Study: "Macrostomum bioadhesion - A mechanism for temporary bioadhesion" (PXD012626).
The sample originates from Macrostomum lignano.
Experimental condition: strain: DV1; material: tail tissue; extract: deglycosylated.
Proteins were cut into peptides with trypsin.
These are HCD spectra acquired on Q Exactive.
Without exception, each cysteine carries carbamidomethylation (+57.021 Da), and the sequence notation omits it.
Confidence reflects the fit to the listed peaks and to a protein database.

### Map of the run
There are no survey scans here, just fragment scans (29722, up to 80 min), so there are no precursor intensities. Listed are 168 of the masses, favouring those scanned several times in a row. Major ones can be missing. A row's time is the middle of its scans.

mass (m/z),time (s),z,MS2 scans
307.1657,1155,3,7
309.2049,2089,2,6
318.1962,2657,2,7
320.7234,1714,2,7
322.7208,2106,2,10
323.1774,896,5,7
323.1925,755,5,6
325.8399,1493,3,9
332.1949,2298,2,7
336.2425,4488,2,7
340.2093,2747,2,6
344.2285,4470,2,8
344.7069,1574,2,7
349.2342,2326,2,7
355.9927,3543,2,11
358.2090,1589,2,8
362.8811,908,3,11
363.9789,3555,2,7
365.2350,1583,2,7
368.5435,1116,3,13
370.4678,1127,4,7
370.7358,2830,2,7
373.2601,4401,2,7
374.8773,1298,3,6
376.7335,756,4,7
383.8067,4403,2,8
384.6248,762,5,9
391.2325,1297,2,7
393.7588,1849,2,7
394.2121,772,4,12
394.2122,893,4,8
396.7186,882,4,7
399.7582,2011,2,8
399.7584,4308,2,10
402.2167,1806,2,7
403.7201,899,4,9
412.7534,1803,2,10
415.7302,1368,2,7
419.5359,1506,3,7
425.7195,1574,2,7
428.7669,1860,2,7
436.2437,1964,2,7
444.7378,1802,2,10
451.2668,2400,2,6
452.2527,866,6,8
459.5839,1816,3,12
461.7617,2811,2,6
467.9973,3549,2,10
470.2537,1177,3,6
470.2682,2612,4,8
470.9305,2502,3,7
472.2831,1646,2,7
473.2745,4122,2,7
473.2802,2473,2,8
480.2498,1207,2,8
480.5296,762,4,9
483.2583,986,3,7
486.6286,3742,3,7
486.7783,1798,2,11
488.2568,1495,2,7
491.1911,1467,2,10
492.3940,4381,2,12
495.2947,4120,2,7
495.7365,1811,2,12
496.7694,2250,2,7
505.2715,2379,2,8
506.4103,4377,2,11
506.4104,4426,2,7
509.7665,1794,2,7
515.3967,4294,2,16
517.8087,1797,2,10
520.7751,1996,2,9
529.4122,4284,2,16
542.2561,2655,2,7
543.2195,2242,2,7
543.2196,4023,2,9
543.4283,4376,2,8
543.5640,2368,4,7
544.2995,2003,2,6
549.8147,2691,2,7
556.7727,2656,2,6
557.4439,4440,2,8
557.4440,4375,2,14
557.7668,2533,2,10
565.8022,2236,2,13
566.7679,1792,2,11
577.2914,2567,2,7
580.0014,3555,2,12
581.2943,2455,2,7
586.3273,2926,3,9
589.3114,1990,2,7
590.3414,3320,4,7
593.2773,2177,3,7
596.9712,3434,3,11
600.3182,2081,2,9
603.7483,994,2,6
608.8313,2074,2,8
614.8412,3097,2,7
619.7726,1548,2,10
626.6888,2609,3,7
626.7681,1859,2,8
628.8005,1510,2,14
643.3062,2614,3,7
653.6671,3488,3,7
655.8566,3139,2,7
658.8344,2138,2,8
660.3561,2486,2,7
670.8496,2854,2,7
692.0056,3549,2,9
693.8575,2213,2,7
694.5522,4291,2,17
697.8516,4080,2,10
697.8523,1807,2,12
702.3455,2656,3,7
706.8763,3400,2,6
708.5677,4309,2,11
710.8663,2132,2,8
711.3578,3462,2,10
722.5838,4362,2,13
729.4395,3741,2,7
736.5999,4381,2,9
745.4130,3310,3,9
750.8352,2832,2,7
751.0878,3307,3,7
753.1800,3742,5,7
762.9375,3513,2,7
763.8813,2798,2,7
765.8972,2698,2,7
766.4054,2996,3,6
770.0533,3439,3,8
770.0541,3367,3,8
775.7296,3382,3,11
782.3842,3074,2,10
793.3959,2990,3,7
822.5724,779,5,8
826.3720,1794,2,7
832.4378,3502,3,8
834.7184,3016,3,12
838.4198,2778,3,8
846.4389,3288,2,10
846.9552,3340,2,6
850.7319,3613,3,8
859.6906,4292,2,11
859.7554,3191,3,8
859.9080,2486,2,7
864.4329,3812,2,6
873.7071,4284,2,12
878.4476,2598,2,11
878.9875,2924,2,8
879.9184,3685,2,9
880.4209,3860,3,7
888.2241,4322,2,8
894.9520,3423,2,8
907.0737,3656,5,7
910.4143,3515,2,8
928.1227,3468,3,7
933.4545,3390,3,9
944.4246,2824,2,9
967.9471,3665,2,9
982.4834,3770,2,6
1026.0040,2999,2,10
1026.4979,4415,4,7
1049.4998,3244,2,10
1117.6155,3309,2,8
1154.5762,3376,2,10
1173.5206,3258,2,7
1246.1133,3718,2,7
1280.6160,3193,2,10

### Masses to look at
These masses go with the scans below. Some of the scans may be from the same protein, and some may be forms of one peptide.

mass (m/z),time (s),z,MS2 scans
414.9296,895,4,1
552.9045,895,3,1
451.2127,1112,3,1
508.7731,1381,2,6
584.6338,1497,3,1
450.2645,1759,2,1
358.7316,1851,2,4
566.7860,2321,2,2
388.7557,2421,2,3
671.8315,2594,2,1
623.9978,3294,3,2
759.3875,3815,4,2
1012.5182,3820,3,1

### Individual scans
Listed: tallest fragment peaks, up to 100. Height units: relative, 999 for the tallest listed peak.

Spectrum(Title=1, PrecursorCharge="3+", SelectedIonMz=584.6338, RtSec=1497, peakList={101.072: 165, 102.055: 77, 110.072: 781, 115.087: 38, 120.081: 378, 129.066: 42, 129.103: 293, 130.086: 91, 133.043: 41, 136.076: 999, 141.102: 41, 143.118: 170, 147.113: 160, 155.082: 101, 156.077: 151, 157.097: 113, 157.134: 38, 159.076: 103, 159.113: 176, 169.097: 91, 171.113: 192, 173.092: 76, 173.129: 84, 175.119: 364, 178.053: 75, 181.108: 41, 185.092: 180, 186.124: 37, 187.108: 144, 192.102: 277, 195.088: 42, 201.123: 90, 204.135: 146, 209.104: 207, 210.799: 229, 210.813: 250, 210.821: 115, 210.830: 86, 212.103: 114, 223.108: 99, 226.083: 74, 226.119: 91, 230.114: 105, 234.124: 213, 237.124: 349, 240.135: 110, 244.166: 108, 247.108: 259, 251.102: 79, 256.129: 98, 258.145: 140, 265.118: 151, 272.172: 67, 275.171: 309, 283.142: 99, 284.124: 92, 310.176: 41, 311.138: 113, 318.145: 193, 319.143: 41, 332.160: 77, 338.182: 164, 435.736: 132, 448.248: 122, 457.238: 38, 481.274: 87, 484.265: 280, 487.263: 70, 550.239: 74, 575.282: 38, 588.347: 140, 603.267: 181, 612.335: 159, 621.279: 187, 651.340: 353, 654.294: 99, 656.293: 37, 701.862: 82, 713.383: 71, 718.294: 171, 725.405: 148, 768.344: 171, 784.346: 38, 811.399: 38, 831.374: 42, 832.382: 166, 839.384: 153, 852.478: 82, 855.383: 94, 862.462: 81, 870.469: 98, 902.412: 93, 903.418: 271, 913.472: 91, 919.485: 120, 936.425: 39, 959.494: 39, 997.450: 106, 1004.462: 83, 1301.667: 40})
Peak annotations: y1+ (175.119) | y5+ (588.347) | y6+ (725.405) | y7+ (862.462) | y8+ (919.485) | y12+ (1301.667) | y12++ (651.340) | y13++ (701.862) | b2+ (187.108) | b2-H2O+ (169.097) | b3-H2O+ (332.160) | a2+ (159.113) | internal TPG (256.129) | internal PGE (284.124) | imm Q (101.072) | imm E (102.055) | imm H (110.072) | imm Y (136.076)
Best hit: VSYTPGEVGHHSVQVR (99%)

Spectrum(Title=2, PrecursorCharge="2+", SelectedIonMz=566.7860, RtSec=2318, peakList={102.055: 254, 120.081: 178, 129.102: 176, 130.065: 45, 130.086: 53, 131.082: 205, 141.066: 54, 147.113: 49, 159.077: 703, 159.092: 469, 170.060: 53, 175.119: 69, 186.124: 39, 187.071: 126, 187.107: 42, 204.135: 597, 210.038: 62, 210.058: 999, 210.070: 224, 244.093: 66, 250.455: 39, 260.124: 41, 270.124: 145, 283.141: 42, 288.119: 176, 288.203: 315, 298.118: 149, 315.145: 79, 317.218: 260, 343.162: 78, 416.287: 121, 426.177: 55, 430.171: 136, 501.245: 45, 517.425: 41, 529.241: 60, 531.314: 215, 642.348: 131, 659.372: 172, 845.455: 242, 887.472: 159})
Peak annotations: y1+ (175.119) | y2+ (288.203) | y5+ (659.372) | y6+ (845.455) | b2+ (159.077) | b3+ (288.119) | y5-NH3+ (642.348) | b2-H2O+ (141.066) | a2+ (131.082) | a3+ (260.124) | imm E (102.055) | imm W (159.092)
Best hit: GTEWEEILR (75%)

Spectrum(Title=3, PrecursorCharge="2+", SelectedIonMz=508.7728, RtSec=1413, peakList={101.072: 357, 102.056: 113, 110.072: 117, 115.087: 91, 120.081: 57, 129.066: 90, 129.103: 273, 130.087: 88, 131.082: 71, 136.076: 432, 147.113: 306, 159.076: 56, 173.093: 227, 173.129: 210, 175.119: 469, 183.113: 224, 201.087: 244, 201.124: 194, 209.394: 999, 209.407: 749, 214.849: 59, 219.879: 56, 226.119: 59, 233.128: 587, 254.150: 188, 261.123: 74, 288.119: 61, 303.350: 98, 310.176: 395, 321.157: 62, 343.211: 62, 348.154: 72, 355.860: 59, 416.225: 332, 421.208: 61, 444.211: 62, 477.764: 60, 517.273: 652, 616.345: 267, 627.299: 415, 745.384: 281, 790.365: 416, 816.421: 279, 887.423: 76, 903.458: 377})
Peak annotations: y1+ (175.119) | y4+ (416.225) | y5+ (517.273) | y6+ (616.345) | y7+ (745.384) | y8+ (816.421) | y9+ (903.458) | b2+ (201.124) | b2-H2O+ (183.113) | b3-H2O+ (254.150) | a2+ (173.129) | internal SAE (288.119) | imm E (102.056)
Best hit: LSAEVTGPSR (99%)

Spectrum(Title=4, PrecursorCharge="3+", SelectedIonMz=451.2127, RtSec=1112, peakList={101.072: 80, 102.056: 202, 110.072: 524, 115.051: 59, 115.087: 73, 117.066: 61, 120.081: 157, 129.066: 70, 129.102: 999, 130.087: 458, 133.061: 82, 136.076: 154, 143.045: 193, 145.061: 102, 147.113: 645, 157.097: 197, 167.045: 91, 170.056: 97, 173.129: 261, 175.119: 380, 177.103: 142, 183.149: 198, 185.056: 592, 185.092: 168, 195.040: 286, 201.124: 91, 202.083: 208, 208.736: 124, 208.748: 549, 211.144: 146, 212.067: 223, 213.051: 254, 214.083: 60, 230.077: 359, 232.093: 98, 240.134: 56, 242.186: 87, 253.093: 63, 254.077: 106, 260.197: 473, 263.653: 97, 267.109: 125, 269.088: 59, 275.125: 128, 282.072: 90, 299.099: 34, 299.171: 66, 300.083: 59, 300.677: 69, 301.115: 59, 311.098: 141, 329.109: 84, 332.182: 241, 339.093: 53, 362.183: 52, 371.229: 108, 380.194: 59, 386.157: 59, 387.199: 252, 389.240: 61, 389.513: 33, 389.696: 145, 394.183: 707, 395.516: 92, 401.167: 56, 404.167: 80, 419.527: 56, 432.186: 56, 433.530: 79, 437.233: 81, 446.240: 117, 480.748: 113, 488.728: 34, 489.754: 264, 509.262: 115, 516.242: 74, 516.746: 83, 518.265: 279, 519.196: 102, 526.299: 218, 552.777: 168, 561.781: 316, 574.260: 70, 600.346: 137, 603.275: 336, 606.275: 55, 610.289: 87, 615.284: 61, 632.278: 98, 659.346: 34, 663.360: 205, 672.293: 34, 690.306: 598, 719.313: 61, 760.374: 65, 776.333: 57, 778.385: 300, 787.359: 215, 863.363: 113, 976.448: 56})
Peak annotations: y1+ (147.113) | y2+ (260.197) | y3+ (389.240) | y4+ (526.299) | y4++ (263.653) | y5+ (663.360) | y5++ (332.182) | y6+ (778.385) | y6++ (389.696) | y7++ (446.240) | y8++ (489.754) | y9++ (518.265) | y10++ (561.781) | b2+ (230.077) | y1-H2O+ (129.102) | y1-NH3+ (130.087) | y2-H2O+ (242.186) | y3-H2O+ (371.229) | y6-H2O+ (760.374) | y7-H2O++ (437.233) | y8-H2O++ (480.748) | y10-H2O++ (552.777) | y11-NH3++ (610.289) | b2-H2O+ (212.067) | b2-NH3+ (213.051) | b3-H2O+ (299.099) | b3-NH3+ (300.083) | a2+ (202.083) | internal SGS-H2O (214.083) | internal SGS (232.093) | internal HEL-H2O (362.183) | internal HEL (380.194) | internal HHE-H2O (386.157) | internal HHE (404.167) | internal DHHE (519.196) | imm E (102.056) | imm H (110.072)
Best hit: DNSGSIDHHELK (99%)

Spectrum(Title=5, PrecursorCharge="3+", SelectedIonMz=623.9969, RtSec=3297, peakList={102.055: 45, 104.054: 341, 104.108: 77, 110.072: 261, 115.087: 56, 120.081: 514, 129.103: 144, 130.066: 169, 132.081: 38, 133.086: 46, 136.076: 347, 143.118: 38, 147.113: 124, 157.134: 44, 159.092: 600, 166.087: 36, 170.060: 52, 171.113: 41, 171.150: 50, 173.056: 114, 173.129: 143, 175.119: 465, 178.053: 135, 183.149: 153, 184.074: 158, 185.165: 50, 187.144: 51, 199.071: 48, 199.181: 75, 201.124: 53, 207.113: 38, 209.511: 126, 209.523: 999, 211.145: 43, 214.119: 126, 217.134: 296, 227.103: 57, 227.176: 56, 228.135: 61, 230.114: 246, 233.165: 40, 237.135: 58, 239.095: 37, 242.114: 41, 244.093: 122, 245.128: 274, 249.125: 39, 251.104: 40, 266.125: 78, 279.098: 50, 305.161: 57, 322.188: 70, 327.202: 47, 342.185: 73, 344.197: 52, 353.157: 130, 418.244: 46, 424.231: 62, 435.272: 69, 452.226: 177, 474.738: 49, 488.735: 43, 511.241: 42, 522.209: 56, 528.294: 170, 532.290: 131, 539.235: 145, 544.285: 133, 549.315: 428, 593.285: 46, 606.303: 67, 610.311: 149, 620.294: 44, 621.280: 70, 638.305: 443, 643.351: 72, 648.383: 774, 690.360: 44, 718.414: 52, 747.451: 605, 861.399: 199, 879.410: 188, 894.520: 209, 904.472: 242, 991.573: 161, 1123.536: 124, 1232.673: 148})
Peak annotations: y1+ (175.119) | y2+ (322.188) | y3+ (435.272) | y4+ (549.315) | y5+ (648.383) | y6+ (747.451) | y7+ (894.520) | y8+ (991.573) | y11+ (1232.673) | b5+ (539.235) | b6+ (638.305) | b9+ (879.410) | b10++ (488.735) | b11+ (1123.536) | y2-NH3+ (305.161) | y3-NH3+ (418.244) | y4-NH3+ (532.290) | b6-H2O+ (620.294) | b9-H2O+ (861.399) | a5+ (511.241) | a6+ (610.311) | internal VN (214.119) | internal PF-CO (217.134) | internal NL (228.135) | internal HV (237.135) | internal PGS (242.114) | internal PF (245.128) | internal GAH (266.125) | internal VNL (327.202) | internal PFV (344.197) | internal SGAH (353.157) | imm H (110.072) | imm F (120.081) | imm W (159.092)
Best hit: WSGAHVPGSPFVVNLFR (99%)

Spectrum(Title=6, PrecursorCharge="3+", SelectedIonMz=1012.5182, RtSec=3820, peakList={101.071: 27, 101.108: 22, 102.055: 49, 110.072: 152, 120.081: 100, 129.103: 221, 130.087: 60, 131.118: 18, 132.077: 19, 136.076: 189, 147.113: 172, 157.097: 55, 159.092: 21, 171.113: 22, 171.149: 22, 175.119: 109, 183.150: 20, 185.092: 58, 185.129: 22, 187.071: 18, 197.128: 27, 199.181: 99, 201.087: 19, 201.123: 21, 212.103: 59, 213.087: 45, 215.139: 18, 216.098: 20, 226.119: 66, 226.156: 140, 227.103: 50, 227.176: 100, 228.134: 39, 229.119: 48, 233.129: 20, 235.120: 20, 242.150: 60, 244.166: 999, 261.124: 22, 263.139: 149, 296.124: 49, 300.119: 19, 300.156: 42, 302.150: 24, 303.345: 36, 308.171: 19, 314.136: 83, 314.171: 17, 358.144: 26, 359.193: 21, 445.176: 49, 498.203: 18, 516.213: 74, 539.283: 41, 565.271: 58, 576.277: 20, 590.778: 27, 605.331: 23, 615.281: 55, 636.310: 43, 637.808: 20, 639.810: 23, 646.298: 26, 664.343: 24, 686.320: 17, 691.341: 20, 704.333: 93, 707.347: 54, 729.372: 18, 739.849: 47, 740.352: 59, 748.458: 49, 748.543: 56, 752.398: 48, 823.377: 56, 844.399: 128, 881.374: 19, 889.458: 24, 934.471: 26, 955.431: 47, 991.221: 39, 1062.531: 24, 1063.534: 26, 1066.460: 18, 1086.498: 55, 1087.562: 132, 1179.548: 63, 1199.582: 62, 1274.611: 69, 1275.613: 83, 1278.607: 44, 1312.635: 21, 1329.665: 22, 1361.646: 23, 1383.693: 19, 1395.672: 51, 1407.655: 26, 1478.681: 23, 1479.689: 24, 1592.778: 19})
Peak annotations: y1+ (147.113) | y2+ (244.166) | y3+ (359.193) | y5+ (605.331) | y6+ (752.398) | y7+ (889.458) | y9+ (1087.562) | y11+ (1329.665) | b2+ (185.092) | b3+ (314.136) | b4+ (445.176) | b5+ (516.213) | b6+ (615.281) | b7+ (686.320) | b8+ (823.377) | b11+ (1066.460) | b12+ (1179.548) | b13+ (1278.607) | b13++ (639.810) | b14+ (1407.655) | b14++ (704.333) | b15+ (1478.681) | b15++ (739.849) | b26++ (1395.672) | y1-H2O+ (129.103) | y1-NH3+ (130.087) | y2-H2O+ (226.156) | y11-NH3+ (1312.635) | b3-H2O+ (296.124) | b5-H2O+ (498.203) | a2+ (157.097) | internal AV (171.113) | internal AL (185.129) | internal GE (187.071) | internal LL-CO (199.181) | internal EA (201.087) | internal VE-CO (201.123) | internal DP (213.087) | internal QP (226.119) | internal PE (227.103) | internal LL (227.176) | internal LN (228.134) | internal VE (229.119) | internal AVA (242.150) | internal EGL (300.156) | internal VAH (308.171) | internal EAL (314.171) | internal PEM (358.144) | internal PTHFFV (729.372) | imm Q (101.071) | imm K (101.108) | imm E (102.055) | imm H (110.072) | imm F (120.081) | b15++ M+1 (740.352) | b15+ M+1 (1479.689)
Best hit: SPEMAVAHGEGLVEALLNQPTHFFVDPK via the M+2 peak (99%)

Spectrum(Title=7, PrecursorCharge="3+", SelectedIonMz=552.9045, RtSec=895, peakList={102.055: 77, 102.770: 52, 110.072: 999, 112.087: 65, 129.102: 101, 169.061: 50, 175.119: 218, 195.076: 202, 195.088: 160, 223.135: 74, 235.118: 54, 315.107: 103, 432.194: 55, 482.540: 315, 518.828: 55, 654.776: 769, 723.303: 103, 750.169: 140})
Peak annotations: y1+ (175.119) | y3++ (223.135) | y6++ (432.194) | y10++ (654.776) | y11++ (723.303) | y11+++ (482.540) | b2-NH3+ (195.076) | internal HG (195.088) | internal PH (235.118) | imm E (102.055) | imm H (110.072) | imm R-NH3 (112.087)
Best hit: NPHGQMEECENRR (90%)

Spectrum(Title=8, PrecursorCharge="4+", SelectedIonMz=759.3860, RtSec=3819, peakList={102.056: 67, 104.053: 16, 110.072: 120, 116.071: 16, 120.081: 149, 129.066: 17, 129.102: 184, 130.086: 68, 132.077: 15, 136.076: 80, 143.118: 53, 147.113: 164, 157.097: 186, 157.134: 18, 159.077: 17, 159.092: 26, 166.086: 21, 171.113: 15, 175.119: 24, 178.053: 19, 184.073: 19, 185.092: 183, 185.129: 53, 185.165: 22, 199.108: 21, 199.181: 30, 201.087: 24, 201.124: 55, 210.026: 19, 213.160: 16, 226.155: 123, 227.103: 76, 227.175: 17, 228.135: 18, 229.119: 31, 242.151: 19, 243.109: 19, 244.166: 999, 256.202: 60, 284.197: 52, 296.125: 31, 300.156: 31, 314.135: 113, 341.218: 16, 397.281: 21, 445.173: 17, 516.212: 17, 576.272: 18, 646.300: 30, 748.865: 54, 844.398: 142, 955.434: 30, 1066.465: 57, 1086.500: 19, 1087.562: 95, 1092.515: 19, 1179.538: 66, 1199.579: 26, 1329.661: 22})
Peak annotations: y1+ (147.113) | y2+ (244.166) | y9+ (1087.562) | y11+ (1329.661) | b2+ (185.092) | b3+ (314.135) | b4+ (445.173) | b5+ (516.212) | b11+ (1066.465) | b12+ (1179.538) | y1-H2O+ (129.102) | y1-NH3+ (130.086) | y2-H2O+ (226.155) | b3-H2O+ (296.125) | a2+ (157.097) | internal AV-CO (143.118) | internal AL-CO (157.134) | internal AV (171.113) | internal AL (185.129) | internal LV-CO (185.165) | internal PT (199.108) | internal LL-CO (199.181) | internal EA (201.087) | internal VE-CO (201.124) | internal LV (213.160) | internal PE (227.103) | internal LL (227.175) | internal LN (228.135) | internal VE (229.119) | internal AVA (242.151) | internal NQ (243.109) | internal EGL (300.156) | internal LLN (341.218) | imm E (102.056) | imm M (104.053) | imm H (110.072) | imm F (120.081)
Best hit: SPEMAVAHGEGLVEALLNQPTHFFVDPK via the M+1 peak (90%)

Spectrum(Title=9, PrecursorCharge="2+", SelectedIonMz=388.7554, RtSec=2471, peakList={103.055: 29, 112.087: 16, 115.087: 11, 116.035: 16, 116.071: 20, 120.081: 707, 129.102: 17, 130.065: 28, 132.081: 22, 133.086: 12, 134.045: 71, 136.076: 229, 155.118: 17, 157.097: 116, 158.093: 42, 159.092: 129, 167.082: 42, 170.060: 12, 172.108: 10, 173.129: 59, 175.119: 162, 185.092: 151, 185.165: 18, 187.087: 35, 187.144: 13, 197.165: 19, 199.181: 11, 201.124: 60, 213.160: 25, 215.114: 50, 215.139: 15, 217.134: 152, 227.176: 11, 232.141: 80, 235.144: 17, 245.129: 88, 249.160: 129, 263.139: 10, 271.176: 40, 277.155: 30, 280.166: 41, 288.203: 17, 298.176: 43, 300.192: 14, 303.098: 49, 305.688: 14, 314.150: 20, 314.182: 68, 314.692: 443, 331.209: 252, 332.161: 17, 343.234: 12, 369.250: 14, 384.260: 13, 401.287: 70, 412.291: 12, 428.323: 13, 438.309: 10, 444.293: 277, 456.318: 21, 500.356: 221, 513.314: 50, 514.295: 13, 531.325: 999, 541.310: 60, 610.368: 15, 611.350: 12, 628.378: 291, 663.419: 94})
Peak annotations: nothing assigned
Best hit: no peptide assigned

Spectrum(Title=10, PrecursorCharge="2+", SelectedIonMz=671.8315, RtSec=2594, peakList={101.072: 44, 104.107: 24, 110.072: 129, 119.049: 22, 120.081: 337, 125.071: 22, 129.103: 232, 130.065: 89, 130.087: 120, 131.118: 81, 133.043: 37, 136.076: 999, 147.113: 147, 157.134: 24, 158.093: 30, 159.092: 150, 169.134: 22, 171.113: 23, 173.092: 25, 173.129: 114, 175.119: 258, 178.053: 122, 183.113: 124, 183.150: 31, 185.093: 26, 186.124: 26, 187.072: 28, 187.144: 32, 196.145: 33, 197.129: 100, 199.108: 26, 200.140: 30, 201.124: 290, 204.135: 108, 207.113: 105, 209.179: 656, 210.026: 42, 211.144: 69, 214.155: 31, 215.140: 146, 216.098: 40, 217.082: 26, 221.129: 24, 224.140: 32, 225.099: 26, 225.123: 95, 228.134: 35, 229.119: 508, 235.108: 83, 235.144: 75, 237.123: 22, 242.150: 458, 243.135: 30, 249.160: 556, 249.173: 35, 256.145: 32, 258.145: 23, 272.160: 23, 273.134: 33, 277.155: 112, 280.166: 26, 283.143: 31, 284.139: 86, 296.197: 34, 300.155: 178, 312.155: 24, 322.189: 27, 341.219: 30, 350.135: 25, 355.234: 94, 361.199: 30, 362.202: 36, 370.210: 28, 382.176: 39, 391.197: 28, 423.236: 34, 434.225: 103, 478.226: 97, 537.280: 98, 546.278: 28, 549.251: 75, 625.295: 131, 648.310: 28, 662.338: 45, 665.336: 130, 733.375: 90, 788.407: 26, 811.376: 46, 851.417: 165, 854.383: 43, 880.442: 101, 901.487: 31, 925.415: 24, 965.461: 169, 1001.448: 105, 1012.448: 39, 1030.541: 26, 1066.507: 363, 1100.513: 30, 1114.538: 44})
Peak annotations: y1+ (175.119) | y2+ (322.189) | y3+ (423.236) | y4+ (537.280) | y5+ (665.336) | y6+ (851.417) | y7+ (965.461) | y8+ (1066.507) | b2+ (277.155) | y1-NH3+ (158.093) | y5-NH3+ (648.310) | a2+ (249.160) | imm Q (101.072) | imm F (120.081) | imm Y (136.076) | imm W (159.092)
Best hit: YITNWQNTFR (99%)

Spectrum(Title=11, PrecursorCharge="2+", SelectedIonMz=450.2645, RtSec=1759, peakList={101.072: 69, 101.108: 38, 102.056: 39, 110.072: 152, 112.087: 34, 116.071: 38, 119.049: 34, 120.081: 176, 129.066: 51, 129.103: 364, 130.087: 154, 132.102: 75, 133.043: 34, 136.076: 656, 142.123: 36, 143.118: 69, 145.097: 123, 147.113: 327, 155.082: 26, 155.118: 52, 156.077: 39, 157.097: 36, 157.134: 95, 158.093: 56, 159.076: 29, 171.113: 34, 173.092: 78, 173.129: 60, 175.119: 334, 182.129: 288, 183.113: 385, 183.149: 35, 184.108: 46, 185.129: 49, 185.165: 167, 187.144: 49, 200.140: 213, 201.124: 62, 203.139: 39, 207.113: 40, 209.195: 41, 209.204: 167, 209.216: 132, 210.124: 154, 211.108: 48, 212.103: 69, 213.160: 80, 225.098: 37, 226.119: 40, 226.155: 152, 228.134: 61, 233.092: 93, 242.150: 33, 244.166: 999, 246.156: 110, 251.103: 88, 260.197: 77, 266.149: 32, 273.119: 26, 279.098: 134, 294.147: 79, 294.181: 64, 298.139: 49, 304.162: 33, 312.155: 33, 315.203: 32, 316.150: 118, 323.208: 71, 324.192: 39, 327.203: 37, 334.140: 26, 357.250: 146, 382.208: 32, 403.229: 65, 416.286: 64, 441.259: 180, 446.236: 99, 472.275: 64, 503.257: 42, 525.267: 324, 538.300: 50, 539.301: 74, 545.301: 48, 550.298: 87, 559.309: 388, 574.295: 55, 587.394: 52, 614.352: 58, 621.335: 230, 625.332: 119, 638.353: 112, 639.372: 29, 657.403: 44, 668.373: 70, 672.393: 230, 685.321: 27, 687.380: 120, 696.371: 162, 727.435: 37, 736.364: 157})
Peak annotations: y1+ (147.113) | y2+ (244.166) | y3+ (357.250) | y4+ (472.275) | y5+ (559.309) | y6+ (672.393) | b2+ (228.134) | y1-H2O+ (129.103) | y1-NH3+ (130.087) | y2-H2O+ (226.155) | b2-H2O+ (210.124) | b2-NH3+ (211.108) | b3-H2O+ (323.208) | b3-NH3+ (324.192) | b5-H2O+ (525.267) | b6-H2O+ (638.353) | a1+ (101.072) | a2+ (200.140) | parent-H2O++ (441.259) | internal ISD-H2O (298.139) | internal ISD (316.150) | imm K (101.108)
Best hit: QVISDLPK (98%)

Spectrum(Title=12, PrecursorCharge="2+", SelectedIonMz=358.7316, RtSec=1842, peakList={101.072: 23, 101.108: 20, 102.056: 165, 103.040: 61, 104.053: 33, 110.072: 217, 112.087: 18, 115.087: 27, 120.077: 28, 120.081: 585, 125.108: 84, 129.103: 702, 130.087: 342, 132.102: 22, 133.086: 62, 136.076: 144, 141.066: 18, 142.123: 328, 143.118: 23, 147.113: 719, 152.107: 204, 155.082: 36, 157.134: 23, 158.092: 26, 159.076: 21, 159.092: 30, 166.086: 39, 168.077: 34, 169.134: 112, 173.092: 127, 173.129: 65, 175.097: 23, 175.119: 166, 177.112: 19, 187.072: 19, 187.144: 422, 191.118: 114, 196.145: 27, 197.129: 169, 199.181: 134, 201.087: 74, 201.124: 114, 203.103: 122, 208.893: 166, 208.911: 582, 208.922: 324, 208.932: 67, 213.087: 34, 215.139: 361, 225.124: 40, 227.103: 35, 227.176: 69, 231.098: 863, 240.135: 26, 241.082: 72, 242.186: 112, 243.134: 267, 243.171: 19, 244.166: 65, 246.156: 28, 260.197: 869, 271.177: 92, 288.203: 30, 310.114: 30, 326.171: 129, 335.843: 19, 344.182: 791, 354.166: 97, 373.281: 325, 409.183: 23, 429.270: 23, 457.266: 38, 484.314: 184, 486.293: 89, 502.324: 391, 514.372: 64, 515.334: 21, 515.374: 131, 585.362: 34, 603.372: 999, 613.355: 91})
Peak annotations: nothing assigned
Best hit: unassigned

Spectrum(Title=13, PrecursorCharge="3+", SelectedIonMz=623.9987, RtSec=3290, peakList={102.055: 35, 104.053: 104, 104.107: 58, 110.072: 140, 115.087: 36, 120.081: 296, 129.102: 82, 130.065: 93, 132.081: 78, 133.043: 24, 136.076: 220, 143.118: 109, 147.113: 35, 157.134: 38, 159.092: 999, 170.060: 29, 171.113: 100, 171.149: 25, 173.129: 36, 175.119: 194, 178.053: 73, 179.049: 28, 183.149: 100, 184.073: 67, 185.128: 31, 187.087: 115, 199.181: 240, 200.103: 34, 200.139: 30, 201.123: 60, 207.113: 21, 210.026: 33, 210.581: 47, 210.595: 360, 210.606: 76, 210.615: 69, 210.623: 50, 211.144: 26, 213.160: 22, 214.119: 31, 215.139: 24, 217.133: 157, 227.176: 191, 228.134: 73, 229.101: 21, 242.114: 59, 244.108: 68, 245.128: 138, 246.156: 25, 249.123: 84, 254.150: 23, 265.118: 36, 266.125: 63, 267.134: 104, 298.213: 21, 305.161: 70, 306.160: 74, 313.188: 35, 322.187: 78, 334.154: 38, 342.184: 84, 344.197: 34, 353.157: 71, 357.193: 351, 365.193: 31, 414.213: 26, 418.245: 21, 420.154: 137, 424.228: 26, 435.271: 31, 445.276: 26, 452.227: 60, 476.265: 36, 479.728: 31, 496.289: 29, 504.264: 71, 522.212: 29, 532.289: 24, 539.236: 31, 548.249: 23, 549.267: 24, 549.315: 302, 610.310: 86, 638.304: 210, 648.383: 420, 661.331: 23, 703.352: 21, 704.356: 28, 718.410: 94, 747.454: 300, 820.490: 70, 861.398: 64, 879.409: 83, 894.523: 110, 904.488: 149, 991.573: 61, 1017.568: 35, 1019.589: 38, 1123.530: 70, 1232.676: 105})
The same precursor as scan 5 and at about the same time. Shared peaks include scan 5's y2+, y3+, y4+, y5+, y6+, y7+, y8+ and y11+.
Peak annotations: y1+ (175.119) | y2+ (322.187) | y3+ (435.271) | y4+ (549.315) | y5+ (648.383) | y6+ (747.454) | y7+ (894.523) | y8+ (991.573) | y8++ (496.289) | y11+ (1232.676) | b5+ (539.236) | b6+ (638.304) | b9+ (879.409) | b11+ (1123.530) | b13++ (661.331) | y2-NH3+ (305.161) | y3-NH3+ (418.245) | y4-NH3+ (532.289) | b9-H2O+ (861.398) | b10-H2O++ (479.728) | a6+ (610.310) | internal NL-CO (200.139) | internal VN (214.119) | internal PF-CO (217.133) | internal NL (228.134) | internal PGS (242.114) | internal PF (245.128) | internal VPG (254.150) | internal GAH (266.125) | internal VVN (313.188) | internal PFV (344.197) | internal SGAH (353.157) | internal GAHV (365.193) | imm H (110.072) | imm F (120.081) | imm W (159.092)
Best hit: WSGAHVPGSPFVVNLFR (98%)

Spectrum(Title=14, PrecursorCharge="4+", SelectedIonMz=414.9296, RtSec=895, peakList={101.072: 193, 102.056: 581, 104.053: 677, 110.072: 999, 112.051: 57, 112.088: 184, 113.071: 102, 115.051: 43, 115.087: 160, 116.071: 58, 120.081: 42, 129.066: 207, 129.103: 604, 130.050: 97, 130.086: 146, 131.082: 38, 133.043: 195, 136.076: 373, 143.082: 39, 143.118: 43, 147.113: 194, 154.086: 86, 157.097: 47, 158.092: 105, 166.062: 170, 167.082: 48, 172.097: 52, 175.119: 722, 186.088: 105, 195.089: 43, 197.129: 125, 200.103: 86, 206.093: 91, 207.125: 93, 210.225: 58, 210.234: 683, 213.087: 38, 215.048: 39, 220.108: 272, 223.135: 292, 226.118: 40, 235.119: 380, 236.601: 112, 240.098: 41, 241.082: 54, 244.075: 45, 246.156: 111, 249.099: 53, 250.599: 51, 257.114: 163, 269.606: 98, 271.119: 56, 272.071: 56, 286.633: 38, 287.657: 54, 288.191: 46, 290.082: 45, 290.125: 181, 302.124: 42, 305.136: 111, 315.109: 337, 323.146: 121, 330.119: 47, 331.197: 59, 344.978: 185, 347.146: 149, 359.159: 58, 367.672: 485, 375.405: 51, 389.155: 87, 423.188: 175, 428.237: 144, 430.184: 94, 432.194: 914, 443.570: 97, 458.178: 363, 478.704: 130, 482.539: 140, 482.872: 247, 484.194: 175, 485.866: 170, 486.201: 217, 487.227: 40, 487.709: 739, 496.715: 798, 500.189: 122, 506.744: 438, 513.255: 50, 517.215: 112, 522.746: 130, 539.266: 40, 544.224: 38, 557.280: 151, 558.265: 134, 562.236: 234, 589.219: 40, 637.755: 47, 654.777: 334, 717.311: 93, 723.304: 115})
Same neutral mass as scan 7, at another charge and at about the same time. Shared peaks include scan 7's y1+, y3++, y6++, y10++, y11++ and y11+++.
Peak annotations: y1+ (175.119) | y3++ (223.135) | y4++ (287.657) | y5++ (367.672) | y6++ (432.194) | y7++ (496.715) | y8++ (562.236) | y10++ (654.777) | y11++ (723.304) | y11+++ (482.539) | y1-NH3+ (158.092) | y3-NH3+ (428.237) | y4-NH3+ (557.280) | y5-NH3+ (717.311) | y5-NH3++ (359.159) | y6-H2O++ (423.188) | y7-H2O++ (487.709) | b4-NH3+ (389.155) | b5-NH3+ (517.215) | internal GQ (186.088) | internal HG (195.089) | internal PH-CO (207.125) | internal PH (235.119) | internal EC-H2O (272.071) | internal EC (290.082) | internal HGQ (323.146) | imm Q (101.072) | imm E (102.056) | imm M (104.053) | imm H (110.072) | imm R-NH3 (112.088) | imm C(cam) (133.043)
Best hit: NPHGQMEECENRR (99%)

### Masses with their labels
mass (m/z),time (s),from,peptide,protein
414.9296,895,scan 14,NPHGQMEECENRR,RING-type domain-containing protein (A0A1I8HXT0)
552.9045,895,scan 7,NPHGQMEECENRR,RING-type domain-containing protein (A0A1I8HXT0)
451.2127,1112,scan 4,DNSGSIDHHELK,EF-hand domain-containing protein (A0A267DN71)
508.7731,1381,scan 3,LSAEVTGPSR,RING-type domain-containing protein (A0A1I8HXT0)
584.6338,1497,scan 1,VSYTPGEVGHHSVQVR,RING-type domain-containing protein (A0A1I8HXT0)
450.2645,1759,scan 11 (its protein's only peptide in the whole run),QVISDLPK,Adaptin_N domain-containing protein (A0A1I8ID21) (rests on one peptide)
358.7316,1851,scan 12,unknown,-
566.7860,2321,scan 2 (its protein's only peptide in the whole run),GTEWEEILR (uncertain),"C2H2-type domain-containing protein (A0A1I8GZB8), if the peptide is right (rests on one peptide)"
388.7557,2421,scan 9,unknown,-
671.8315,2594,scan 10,YITNWQNTFR,EF-hand domain-containing protein (A0A267DN71)
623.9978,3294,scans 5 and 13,WSGAHVPGSPFVVNLFR,RING-type domain-containing protein (A0A1I8HXT0)
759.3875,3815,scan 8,SPEMAVAHGEGLVEALLNQPTHFFVDPK via the M+1 peak,RING-type domain-containing protein (A0A1I8HXT0)
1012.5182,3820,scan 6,SPEMAVAHGEGLVEALLNQPTHFFVDPK via the M+2 peak,RING-type domain-containing protein (A0A1I8HXT0)

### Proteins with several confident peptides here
- Scans 1, 3, 5, 6, 7, 8, 13 and 14: 5 peptides of RING-type domain-containing protein (A0A1I8HXT0). These scans cover residues 1033-1045, 1601-1628, 1659-1674, 1733-1742 and 2061-2077 of its 2541 residues.
- Scans 4 and 10: 2 peptides of EF-hand domain-containing protein (BOX15_Mlig030201g5, A0A267DN71). These scans cover residues 83-92 and 97-108 of its 186 residues.